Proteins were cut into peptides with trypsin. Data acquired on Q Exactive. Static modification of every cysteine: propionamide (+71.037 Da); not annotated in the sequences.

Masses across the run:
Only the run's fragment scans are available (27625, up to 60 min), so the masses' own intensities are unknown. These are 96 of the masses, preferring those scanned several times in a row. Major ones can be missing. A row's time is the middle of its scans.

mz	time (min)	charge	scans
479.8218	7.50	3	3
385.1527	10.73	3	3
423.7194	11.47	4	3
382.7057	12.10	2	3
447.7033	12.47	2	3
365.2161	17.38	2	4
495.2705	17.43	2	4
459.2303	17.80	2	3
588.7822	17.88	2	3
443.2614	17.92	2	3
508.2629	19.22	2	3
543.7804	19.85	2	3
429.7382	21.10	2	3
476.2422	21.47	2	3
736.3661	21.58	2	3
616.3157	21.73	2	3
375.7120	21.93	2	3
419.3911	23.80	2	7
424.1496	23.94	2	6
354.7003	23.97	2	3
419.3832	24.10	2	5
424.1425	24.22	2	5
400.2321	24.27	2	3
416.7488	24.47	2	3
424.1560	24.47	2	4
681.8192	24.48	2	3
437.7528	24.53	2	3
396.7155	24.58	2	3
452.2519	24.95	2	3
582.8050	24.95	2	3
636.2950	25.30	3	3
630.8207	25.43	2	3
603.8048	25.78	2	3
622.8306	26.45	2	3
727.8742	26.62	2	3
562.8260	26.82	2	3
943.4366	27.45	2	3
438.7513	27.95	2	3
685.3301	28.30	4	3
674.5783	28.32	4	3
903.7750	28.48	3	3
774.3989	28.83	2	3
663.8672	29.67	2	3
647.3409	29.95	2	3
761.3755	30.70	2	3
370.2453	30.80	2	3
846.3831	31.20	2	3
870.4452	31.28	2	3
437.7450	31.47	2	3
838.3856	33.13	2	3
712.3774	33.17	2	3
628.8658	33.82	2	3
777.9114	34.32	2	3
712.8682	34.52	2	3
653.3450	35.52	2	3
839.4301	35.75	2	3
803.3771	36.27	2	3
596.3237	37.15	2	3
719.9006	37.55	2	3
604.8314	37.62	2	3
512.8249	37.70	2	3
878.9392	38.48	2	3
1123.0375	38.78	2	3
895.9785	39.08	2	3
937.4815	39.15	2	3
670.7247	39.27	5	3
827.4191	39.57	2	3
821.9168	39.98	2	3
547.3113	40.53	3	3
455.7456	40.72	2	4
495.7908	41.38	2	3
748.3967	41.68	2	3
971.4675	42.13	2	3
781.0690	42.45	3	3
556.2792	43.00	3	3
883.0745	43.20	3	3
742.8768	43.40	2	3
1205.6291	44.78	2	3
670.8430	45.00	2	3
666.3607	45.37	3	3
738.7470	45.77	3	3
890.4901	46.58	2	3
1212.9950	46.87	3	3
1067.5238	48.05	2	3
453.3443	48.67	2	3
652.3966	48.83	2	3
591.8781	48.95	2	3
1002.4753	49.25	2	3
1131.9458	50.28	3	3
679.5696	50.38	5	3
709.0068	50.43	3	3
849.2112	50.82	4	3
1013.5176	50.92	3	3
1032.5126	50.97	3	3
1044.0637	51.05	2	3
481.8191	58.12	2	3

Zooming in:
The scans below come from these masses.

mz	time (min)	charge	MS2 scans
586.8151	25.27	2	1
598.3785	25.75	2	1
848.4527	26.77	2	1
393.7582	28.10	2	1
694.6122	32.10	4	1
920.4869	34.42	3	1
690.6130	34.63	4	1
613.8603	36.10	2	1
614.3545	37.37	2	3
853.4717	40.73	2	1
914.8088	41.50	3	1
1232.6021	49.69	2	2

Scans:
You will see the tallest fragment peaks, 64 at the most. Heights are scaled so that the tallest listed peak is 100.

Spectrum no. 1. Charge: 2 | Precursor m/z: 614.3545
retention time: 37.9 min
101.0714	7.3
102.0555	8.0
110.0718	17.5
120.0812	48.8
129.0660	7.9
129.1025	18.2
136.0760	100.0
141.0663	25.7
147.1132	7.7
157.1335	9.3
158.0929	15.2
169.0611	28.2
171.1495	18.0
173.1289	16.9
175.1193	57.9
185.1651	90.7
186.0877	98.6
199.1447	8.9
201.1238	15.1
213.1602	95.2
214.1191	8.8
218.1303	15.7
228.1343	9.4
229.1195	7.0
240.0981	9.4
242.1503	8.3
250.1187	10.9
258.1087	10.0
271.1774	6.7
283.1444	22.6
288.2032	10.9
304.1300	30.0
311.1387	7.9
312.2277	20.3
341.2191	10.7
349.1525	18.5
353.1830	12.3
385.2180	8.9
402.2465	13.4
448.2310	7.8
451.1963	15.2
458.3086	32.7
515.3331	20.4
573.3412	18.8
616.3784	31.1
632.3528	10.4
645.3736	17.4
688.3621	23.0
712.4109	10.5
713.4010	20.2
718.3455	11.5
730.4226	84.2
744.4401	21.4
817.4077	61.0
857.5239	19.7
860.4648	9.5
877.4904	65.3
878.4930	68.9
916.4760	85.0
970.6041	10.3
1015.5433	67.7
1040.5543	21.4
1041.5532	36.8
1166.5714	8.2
Putative peptide: VLVVEDN[+0.9840]GLLR (prob. 99%)
Annotation: 102.0555 is E immonium, 158.0929 is y1-17, 175.1193 is y1, 185.1651 is a2, 213.1602 is b2, 271.1774 is y2-17, 288.2032 is y2, 312.2277 is b3, 458.3086 is y4, 573.3412 is y5, 688.3621 is y6, 817.4077 is y7, 916.4760 is y8, 1015.5433 is y9

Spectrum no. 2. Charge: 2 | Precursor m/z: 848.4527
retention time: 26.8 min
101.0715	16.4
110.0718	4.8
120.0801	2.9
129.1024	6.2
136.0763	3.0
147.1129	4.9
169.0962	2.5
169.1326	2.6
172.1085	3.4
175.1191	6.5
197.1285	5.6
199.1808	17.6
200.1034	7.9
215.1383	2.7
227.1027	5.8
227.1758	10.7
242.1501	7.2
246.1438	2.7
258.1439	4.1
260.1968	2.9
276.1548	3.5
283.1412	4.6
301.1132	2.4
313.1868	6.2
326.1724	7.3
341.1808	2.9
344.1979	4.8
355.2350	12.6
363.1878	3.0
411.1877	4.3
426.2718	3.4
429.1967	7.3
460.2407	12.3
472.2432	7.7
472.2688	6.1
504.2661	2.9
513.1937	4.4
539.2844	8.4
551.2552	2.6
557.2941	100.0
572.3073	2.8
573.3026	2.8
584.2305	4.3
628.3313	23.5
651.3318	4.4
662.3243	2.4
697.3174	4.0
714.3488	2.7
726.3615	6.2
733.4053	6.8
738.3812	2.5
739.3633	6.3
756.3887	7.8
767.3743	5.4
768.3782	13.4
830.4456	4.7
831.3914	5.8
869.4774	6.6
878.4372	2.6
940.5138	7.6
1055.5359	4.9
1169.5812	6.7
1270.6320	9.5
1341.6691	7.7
Putative peptide: LLQATNDALQAPPSEK (prob. 99%)
Annotation: 101.0715 is Q immonium, 129.1024 is y1-18, 147.1129 is y1, 169.0962 is internal-AP, 172.1085 is internal-QA-28, 199.1808 is a2, 200.1034 is internal-QA, 227.1758 is b2, 242.1501 is internal-LQ, 258.1439 is y2-18, 276.1548 is y2, 301.1132 is internal-NDA, 313.1868 is internal-LQA, 355.2350 is b3, 363.1878 is y3, 411.1877 is internal-PPSE, 426.2718 is b4, 460.2407 is y4, 539.2844 is y5-18, 557.2941 is y5, 628.3313 is y6, 726.3615 is y14-18^2+, 738.3812 is b7-18, 739.3633 is b7-17, 756.3887 is b7, 869.4774 is y8, 940.5138 is b9, 1055.5359 is y10, 1169.5812 is y11, 1270.6320 is y12, 1341.6691 is y13

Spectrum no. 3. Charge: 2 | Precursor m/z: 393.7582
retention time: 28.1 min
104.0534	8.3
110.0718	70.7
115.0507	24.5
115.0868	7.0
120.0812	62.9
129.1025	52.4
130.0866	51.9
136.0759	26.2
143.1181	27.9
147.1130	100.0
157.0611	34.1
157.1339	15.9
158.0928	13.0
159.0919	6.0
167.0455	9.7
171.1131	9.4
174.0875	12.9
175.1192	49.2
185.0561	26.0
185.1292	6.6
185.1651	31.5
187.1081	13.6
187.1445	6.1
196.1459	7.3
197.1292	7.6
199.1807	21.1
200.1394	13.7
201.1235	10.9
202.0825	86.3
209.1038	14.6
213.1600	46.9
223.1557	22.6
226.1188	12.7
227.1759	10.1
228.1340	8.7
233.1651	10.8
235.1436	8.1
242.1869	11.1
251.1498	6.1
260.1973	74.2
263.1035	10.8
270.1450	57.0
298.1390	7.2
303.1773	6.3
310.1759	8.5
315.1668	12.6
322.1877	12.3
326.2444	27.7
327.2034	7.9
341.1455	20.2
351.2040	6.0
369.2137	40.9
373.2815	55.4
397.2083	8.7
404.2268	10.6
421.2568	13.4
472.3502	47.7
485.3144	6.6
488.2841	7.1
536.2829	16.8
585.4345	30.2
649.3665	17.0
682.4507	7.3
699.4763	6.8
Putative peptide: SNIVLLK (prob. 99%)
Annotation: 129.1025 is y1-18, 130.0866 is y1-17, 147.1130 is y1, 174.0875 is a2, 185.0561 is b2-17, 202.0825 is b2, 242.1869 is y2-18, 260.1973 is y2, 298.1390 is b3-17, 315.1668 is b3, 326.2444 is internal-IVL, 327.2034 is internal-NIV, 373.2815 is y3, 397.2083 is b4-17, 472.3502 is y4, 585.4345 is y5, 682.4507 is y6-17, 699.4763 is y6

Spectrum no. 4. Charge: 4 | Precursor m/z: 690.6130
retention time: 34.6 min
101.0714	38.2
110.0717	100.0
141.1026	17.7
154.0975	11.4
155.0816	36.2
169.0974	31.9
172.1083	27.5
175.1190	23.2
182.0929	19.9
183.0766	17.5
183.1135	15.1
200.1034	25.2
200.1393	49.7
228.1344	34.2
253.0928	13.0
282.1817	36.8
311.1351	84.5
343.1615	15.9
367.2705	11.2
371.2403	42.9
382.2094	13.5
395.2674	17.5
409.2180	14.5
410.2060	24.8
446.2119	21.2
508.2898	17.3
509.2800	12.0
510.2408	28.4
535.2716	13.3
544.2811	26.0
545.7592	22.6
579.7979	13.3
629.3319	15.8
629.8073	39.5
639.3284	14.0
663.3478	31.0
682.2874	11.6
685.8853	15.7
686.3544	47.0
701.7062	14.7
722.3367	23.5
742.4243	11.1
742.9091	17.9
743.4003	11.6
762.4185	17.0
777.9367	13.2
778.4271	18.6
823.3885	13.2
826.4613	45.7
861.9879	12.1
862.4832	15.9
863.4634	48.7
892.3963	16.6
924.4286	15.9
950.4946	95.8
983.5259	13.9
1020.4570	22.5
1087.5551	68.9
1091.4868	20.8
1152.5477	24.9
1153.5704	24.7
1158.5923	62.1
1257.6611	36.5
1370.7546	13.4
Putative peptide: QAQVVMHDQAPALIVAHSTVYEPVR (prob. 99%)
Annotation: 101.0714 is a1, 110.0717 is H immonium, 141.1026 is internal-AP-28, 169.0974 is internal-AP, 172.1083 is a2, 175.1190 is y1, 182.0929 is b2-18, 183.0766 is b2-17, 200.1034 is b2, 200.1393 is internal-QV-28, 228.1344 is internal-QV, 253.0928 is internal-HD, 282.1817 is internal-PAL, 311.1351 is b3-17, 371.2403 is y3, 395.2674 is internal-PALI, 409.2180 is b4-18, 410.2060 is b4-17, 446.2119 is b8-18^2+, 508.2898 is b5-18, 510.2408 is b9-18^2+, 535.2716 is y9-18^2+, 544.2811 is y9^2+, 545.7592 is b10-18^2+, 579.7979 is y10^2+, 629.3319 is y11^2+, 629.8073 is b12-18^2+, 639.3284 is b6-18, 663.3478 is y5, 686.3544 is prec-17^4+, 701.7062 is y19^3+, 742.4243 is y13^2+, 762.4185 is y6, 777.9367 is y14^2+, 826.4613 is y15^2+, 861.9879 is y16^2+, 862.4832 is y16^2+ M+1, 863.4634 is y7, 892.3963 is b8-17, 950.4946 is y8, 983.5259 is y18^2+, 1020.4570 is b9-17, 1087.5551 is y9, 1091.4868 is b10-17, 1158.5923 is y10, 1257.6611 is y11, 1370.7546 is y12

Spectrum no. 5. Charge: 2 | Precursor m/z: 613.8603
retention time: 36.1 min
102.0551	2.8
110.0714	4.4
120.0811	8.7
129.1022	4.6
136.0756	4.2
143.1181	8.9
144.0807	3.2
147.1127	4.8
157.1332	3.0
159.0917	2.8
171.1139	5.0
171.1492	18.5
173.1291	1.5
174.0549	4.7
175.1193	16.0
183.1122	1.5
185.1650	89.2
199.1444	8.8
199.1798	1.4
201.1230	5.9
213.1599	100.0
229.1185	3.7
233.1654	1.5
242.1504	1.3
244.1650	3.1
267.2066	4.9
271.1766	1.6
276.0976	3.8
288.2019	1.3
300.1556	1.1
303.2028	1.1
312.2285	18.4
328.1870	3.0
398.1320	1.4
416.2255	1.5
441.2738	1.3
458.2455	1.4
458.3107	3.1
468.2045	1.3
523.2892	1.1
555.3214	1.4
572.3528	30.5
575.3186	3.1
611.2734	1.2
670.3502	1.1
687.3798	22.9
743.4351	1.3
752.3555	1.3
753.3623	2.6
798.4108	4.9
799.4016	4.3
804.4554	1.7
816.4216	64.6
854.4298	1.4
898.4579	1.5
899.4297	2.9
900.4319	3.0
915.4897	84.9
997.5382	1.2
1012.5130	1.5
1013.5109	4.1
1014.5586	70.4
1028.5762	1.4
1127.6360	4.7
Compared with scan 1, this peptide measures about 0.99 Da lighter. Recurring here: that scan's b2, b3, y1, y2 and y4. Shifted by that mass: that scan's y5 to 572.3528, y6 to 687.3798, y7 to 816.4216, y8 to 915.4897, y9 to 1014.5586.
Putative peptide: VLVVEDNGLLR (prob. 99%)
Annotation: 102.0551 is E immonium, 143.1181 is internal-GL-28, 171.1139 is internal-GL, 171.1492 is internal-VV-28, 175.1193 is y1, 185.1650 is a2, 199.1444 is internal-VV, 201.1230 is internal-VE-28, 213.1599 is b2, 229.1185 is internal-VE, 271.1766 is y2-17, 288.2019 is y2, 312.2285 is b3, 328.1870 is internal-VVE, 441.2738 is internal-LVVE, 458.2455 is y8^2+, 458.3107 is y4, 555.3214 is y5-17, 572.3528 is y5, 670.3502 is y6-17, 687.3798 is y6, 798.4108 is y7-18, 799.4016 is y7-17, 816.4216 is y7, 898.4579 is y8-17, 915.4897 is y8, 997.5382 is y9-17, 1014.5586 is y9, 1127.6360 is y10

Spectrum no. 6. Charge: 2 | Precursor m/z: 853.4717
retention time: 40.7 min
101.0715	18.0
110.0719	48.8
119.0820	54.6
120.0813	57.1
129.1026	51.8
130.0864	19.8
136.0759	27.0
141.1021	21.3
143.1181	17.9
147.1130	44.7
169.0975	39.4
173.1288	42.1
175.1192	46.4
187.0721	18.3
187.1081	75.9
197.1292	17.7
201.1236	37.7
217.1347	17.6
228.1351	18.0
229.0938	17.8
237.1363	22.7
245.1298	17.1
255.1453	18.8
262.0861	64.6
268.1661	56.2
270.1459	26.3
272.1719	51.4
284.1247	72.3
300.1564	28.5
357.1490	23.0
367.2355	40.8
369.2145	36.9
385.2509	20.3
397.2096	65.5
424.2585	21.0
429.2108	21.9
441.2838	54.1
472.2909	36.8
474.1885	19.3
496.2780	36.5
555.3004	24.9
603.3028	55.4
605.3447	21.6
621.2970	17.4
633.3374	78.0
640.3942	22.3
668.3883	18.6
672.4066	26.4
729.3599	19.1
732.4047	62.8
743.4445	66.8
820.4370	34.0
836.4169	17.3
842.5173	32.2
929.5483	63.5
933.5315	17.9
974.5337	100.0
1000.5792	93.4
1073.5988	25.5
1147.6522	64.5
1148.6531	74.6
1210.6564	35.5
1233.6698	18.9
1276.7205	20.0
Putative peptide: PADIVHVPFNDLAAVK (prob. 99%)
Annotation: 110.0719 is H immonium, 120.0813 is F immonium, 129.1026 is y1-18, 130.0864 is y1-17, 141.1021 is a2, 147.1130 is y1, 169.0975 is b2, 284.1247 is b3, 300.1564 is internal-ADI, 369.2145 is a4, 397.2096 is b4, 496.2780 is b5, 603.3028 is b11^2+, 605.3447 is a6, 633.3374 is b6, 732.4047 is b7, 974.5337 is y9, 1073.5988 is y10, 1210.6564 is y11

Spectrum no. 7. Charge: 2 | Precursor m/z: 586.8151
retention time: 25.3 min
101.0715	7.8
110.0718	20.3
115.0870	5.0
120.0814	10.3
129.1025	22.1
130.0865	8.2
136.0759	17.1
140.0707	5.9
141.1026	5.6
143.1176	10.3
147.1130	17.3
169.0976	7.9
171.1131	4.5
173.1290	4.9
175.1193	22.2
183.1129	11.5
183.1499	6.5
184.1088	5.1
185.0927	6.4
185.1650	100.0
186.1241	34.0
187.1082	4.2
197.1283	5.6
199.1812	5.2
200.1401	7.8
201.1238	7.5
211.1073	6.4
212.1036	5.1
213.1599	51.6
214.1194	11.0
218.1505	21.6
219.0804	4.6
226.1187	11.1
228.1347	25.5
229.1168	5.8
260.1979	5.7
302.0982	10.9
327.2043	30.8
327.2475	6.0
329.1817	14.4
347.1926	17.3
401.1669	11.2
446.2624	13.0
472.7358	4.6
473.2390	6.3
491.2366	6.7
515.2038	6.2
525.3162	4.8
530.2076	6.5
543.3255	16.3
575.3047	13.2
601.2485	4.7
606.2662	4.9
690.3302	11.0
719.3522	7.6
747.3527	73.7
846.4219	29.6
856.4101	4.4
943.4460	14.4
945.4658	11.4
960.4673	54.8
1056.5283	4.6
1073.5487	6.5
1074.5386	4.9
Putative peptide: VLNVGDEVEAK (prob. 99%)
Annotation: 129.1025 is y1-18, 130.0865 is y1-17, 147.1130 is y1, 185.1650 is a2, 186.1241 is internal-NV-28, 200.1401 is y2-18, 201.1238 is y2-17, 211.1073 is internal-EV-18, 213.1599 is b2, 214.1194 is internal-NV, 218.1505 is y2, 228.1347 is internal-LN, 229.1168 is internal-EV, 302.0982 is internal-GDE, 327.2043 is b3, 329.1817 is y3-18, 347.1926 is y3, 401.1669 is internal-VGDE, 446.2624 is y4, 575.3047 is y5, 690.3302 is y6, 747.3527 is y7, 846.4219 is y8, 943.4460 is y9-17, 960.4673 is y9, 1056.5283 is y10-17, 1073.5487 is y10

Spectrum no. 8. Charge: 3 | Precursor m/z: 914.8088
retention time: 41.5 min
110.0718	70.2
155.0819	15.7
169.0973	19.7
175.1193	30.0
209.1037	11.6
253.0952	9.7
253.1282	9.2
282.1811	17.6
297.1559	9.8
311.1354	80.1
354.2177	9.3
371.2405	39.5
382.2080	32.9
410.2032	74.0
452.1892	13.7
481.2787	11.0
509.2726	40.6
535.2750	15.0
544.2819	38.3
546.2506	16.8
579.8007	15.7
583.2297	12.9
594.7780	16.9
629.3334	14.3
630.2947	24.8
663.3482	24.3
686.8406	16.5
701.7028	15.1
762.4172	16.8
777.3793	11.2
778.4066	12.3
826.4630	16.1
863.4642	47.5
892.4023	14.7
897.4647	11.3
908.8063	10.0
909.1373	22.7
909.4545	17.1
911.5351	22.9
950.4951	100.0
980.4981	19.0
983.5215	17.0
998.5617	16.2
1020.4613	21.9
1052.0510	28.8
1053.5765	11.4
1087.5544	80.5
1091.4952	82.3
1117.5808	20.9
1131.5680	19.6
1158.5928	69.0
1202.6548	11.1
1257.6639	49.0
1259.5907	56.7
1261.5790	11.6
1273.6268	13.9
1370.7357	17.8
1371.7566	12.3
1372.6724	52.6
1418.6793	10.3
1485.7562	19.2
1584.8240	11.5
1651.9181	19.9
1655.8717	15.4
Relative to scan 4, this peptide measures about 17.02 Da lighter. Recurring here: that scan's y9^2+, y10, y10^2+, y11, y11^2+, y12, y15^2+ and y18^2+.
Putative peptide: [-17.0265]-QAQVVMHDQAPALIVAHSTVYEPVR (prob. 99%)
Annotation: 110.0718 is H immonium, 155.0819 is a2, 169.0973 is internal-AP, 175.1193 is y1, 209.1037 is internal-AH, 253.0952 is internal-HD, 282.1811 is internal-PAL, 297.1559 is internal-QAP, 311.1354 is b3, 354.2177 is y3-17, 371.2405 is y3, 382.2080 is a4, 410.2032 is b4, 452.1892 is internal-HDQA, 481.2787 is a5, 509.2726 is b5, 535.2750 is y9-18^2+, 544.2819 is y9^2+, 546.2506 is b10^2+, 579.8007 is y10^2+, 594.7780 is b11^2+, 629.3334 is y11^2+, 630.2947 is b12^2+, 663.3482 is y5, 686.8406 is b13^2+, 762.4172 is y6, 777.3793 is b7, 826.4630 is y15^2+, 863.4642 is y7, 892.4023 is b8, 908.8063 is prec-18^3+, 909.1373 is prec-17^3+, 950.4951 is y8, 983.5215 is y18^2+, 1020.4613 is b9, 1052.0510 is y19^2+, 1087.5544 is y9, 1091.4952 is b10, 1117.5808 is y20^2+, 1158.5928 is y10, 1257.6639 is y11, 1259.5907 is b12, 1370.7357 is y12, 1372.6724 is b13, 1485.7562 is b14, 1584.8240 is b15, 1651.9181 is y15, 1655.8717 is b16

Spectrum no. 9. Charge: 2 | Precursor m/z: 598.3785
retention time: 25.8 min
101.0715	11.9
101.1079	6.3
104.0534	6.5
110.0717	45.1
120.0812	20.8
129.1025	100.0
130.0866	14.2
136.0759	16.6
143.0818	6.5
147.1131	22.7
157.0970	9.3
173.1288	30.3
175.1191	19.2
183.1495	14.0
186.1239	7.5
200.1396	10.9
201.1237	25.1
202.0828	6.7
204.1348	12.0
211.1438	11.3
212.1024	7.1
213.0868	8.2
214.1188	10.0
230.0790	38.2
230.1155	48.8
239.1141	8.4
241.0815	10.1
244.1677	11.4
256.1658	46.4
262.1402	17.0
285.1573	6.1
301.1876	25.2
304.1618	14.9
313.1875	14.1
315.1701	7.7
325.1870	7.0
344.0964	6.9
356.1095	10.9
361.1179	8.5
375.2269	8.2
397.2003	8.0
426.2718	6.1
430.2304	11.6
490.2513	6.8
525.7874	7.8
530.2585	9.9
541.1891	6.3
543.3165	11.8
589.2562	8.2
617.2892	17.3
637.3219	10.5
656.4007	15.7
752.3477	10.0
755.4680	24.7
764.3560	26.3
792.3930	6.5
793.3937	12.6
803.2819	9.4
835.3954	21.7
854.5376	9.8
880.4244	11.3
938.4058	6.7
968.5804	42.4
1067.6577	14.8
Putative peptide: KVNVVIIEGPK (prob. 99%)
Annotation: 101.1079 is a1, 129.1025 is y1-18, 130.0866 is y1-17, 147.1131 is y1, 211.1438 is b2-17, 244.1677 is y2, 301.1876 is y3, 313.1875 is internal-VNV, 325.1870 is b3-17, 426.2718 is internal-NVVI, 430.2304 is y4, 543.3165 is y5, 656.4007 is y6, 755.4680 is y7, 854.5376 is y8, 968.5804 is y9, 1067.6577 is y10
Probably mixed in: QEDADFDIDK, charge 2, m/z 598.26; its peaks: 262.1402 is y2, 375.2269 is y3, 490.2513 is y4, 637.3219 is y5, 752.3477 is y6

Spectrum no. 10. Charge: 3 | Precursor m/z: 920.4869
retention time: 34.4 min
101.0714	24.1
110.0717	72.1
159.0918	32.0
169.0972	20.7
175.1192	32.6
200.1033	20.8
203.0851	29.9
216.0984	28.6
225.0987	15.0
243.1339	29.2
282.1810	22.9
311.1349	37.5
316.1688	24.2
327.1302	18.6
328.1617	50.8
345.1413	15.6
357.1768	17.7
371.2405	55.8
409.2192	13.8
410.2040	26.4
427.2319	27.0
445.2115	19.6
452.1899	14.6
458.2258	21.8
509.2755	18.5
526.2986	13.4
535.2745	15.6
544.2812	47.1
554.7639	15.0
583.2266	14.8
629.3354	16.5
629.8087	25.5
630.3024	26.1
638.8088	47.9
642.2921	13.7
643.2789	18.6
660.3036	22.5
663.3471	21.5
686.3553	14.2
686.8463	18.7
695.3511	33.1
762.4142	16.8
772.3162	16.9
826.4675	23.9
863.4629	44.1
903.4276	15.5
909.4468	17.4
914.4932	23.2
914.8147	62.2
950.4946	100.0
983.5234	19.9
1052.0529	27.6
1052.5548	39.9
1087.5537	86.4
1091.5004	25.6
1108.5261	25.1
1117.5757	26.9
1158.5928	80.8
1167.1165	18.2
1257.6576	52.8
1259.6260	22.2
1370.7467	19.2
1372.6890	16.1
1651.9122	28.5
Same neutral mass as scan 4, in a different charge state and at about the same time. Recurring here: scan 4's y9, y9^2+, y10, y11, y11^2+, y12, y15^2+ and y18^2+.
Putative peptide: QAQVVMHDQAPALIVAHSTVYEPVR (prob. 99%)
Annotation: 101.0714 is a1, 110.0717 is H immonium, 169.0972 is internal-AP, 175.1192 is y1, 200.1033 is b2, 225.0987 is internal-HS, 282.1810 is internal-PAL, 311.1349 is b3-17, 328.1617 is b3, 371.2405 is y3, 409.2192 is b4-18, 410.2040 is b4-17, 427.2319 is b4, 452.1899 is internal-HDQA, 509.2755 is b5-17, 526.2986 is b5, 535.2745 is y9-18^2+, 544.2812 is y9^2+, 554.7639 is b10^2+, 629.3354 is y11^2+, 629.8087 is b12-18^2+, 630.3024 is b12-17^2+, 638.8088 is b12^2+, 663.3471 is y5, 695.3511 is b13^2+, 762.4142 is y6, 826.4675 is y15^2+, 863.4629 is y7, 914.8147 is prec-17^3+, 950.4946 is y8, 983.5234 is y18^2+, 1052.0529 is y19^2+, 1052.5548 is y19^2+ M+1, 1087.5537 is y9, 1091.5004 is b10-17, 1108.5261 is b10, 1117.5757 is y20^2+, 1158.5928 is y10, 1167.1165 is y21^2+, 1257.6576 is y11, 1370.7467 is y12, 1651.9122 is y15

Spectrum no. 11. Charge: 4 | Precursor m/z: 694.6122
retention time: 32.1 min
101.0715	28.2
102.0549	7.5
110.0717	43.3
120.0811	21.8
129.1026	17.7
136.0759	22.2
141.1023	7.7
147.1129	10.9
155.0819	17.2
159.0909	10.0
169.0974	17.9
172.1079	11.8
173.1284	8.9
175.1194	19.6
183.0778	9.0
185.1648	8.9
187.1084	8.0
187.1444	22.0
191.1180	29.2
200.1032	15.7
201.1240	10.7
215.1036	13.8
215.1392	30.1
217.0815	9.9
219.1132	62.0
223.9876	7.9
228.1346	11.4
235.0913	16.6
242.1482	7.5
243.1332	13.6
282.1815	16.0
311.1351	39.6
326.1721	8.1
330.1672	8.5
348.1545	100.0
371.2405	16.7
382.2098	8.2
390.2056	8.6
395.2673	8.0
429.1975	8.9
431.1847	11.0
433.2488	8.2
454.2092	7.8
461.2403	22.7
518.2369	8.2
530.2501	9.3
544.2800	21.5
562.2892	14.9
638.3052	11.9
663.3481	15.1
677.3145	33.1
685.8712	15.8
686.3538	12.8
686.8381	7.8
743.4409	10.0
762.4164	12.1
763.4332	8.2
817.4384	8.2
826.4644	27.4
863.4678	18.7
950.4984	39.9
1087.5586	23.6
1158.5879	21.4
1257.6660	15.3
Compared with scan 10, the neutral mass is about 15.98 Da heavier. Shared peaks include that scan's y6, y7, y8, y9, y9^2+, y10, y11 and y15^2+.
Putative peptide: QAQVVM[+15.9949]HDQAPALIVAHSTVYEPVR (prob. 99%)
Annotation: 101.0715 is a1, 102.0549 is E immonium, 110.0717 is H immonium, 136.0759 is Y immonium, 172.1079 is a2, 175.1194 is y1, 183.0778 is b2-17, 200.1032 is b2, 282.1815 is internal-PAL, 311.1351 is b3-17, 326.1721 is internal-EPV, 371.2405 is y3, 395.2673 is internal-PALI, 454.2092 is b8-18^2+, 518.2369 is b9-18^2+, 544.2800 is y9^2+, 663.3481 is y5, 685.8712 is y12^2+, 762.4164 is y6, 826.4644 is y15^2+, 863.4678 is y7, 950.4984 is y8, 1087.5586 is y9, 1158.5879 is y10, 1257.6660 is y11

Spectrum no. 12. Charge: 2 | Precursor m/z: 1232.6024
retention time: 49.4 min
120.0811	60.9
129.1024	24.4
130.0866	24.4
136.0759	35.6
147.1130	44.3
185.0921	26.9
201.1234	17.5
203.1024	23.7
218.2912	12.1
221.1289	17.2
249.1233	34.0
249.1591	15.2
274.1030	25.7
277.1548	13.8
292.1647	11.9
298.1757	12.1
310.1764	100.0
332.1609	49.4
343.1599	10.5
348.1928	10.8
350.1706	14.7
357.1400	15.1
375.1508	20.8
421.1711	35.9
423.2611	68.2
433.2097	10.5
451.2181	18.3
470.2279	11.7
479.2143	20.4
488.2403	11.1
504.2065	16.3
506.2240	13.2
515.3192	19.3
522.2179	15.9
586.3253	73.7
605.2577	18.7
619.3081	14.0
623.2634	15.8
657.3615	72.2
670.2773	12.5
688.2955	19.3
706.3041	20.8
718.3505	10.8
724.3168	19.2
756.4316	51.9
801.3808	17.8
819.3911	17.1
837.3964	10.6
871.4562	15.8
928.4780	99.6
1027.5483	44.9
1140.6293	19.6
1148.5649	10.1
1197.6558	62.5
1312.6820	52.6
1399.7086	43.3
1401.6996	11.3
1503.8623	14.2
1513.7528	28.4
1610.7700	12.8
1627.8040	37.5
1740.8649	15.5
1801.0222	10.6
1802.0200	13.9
Putative peptide: TTFTGDTLNNSN[+0.9840]GLVGDVAYLYK (prob. 99%)
Annotation: 120.0811 is F immonium, 129.1024 is y1-18, 130.0866 is y1-17, 136.0759 is Y immonium, 147.1130 is y1, 185.0921 is b2-18, 203.1024 is b2, 221.1289 is internal-TF-28, 249.1233 is internal-TF, 249.1591 is internal-YL-28, 274.1030 is internal-TGD, 277.1548 is internal-YL, 292.1647 is y2-18, 310.1764 is y2, 332.1609 is b3-18, 343.1599 is internal-GDVA, 348.1928 is internal-AYL, 350.1706 is b3, 375.1508 is internal-TGDT, 421.1711 is internal-FTGD, 423.2611 is y3, 433.2097 is b4-18, 451.2181 is b4, 586.3253 is y4, 605.2577 is b6-18, 623.2634 is b6, 657.3615 is y5, 706.3041 is b7-18, 724.3168 is b7, 756.4316 is y6, 819.3911 is b8-18, 837.3964 is b8, 871.4562 is y7, 928.4780 is y8, 1027.5483 is y9, 1140.6293 is y10, 1197.6558 is y11, 1312.6820 is y12, 1399.7086 is y13, 1513.7528 is y14, 1610.7700 is y15-17, 1627.8040 is y15, 1740.8649 is y16

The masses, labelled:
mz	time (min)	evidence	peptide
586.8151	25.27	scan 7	VLNVGDEVEAK
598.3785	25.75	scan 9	KVNVVIIEGPK
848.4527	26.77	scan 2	LLQATNDALQAPPSEK
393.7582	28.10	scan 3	SNIVLLK
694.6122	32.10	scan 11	QAQVVM[+15.9949]HDQAPALIVAHSTVYEPVR
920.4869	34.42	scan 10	QAQVVMHDQAPALIVAHSTVYEPVR
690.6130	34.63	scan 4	QAQVVMHDQAPALIVAHSTVYEPVR
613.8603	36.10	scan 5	VLVVEDNGLLR
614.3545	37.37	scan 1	VLVVEDN[+0.9840]GLLR
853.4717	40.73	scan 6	PADIVHVPFNDLAAVK
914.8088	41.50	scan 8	[-17.0265]-QAQVVMHDQAPALIVAHSTVYEPVR
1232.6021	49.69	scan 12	TTFTGDTLNNSN[+0.9840]GLVGDVAYLYK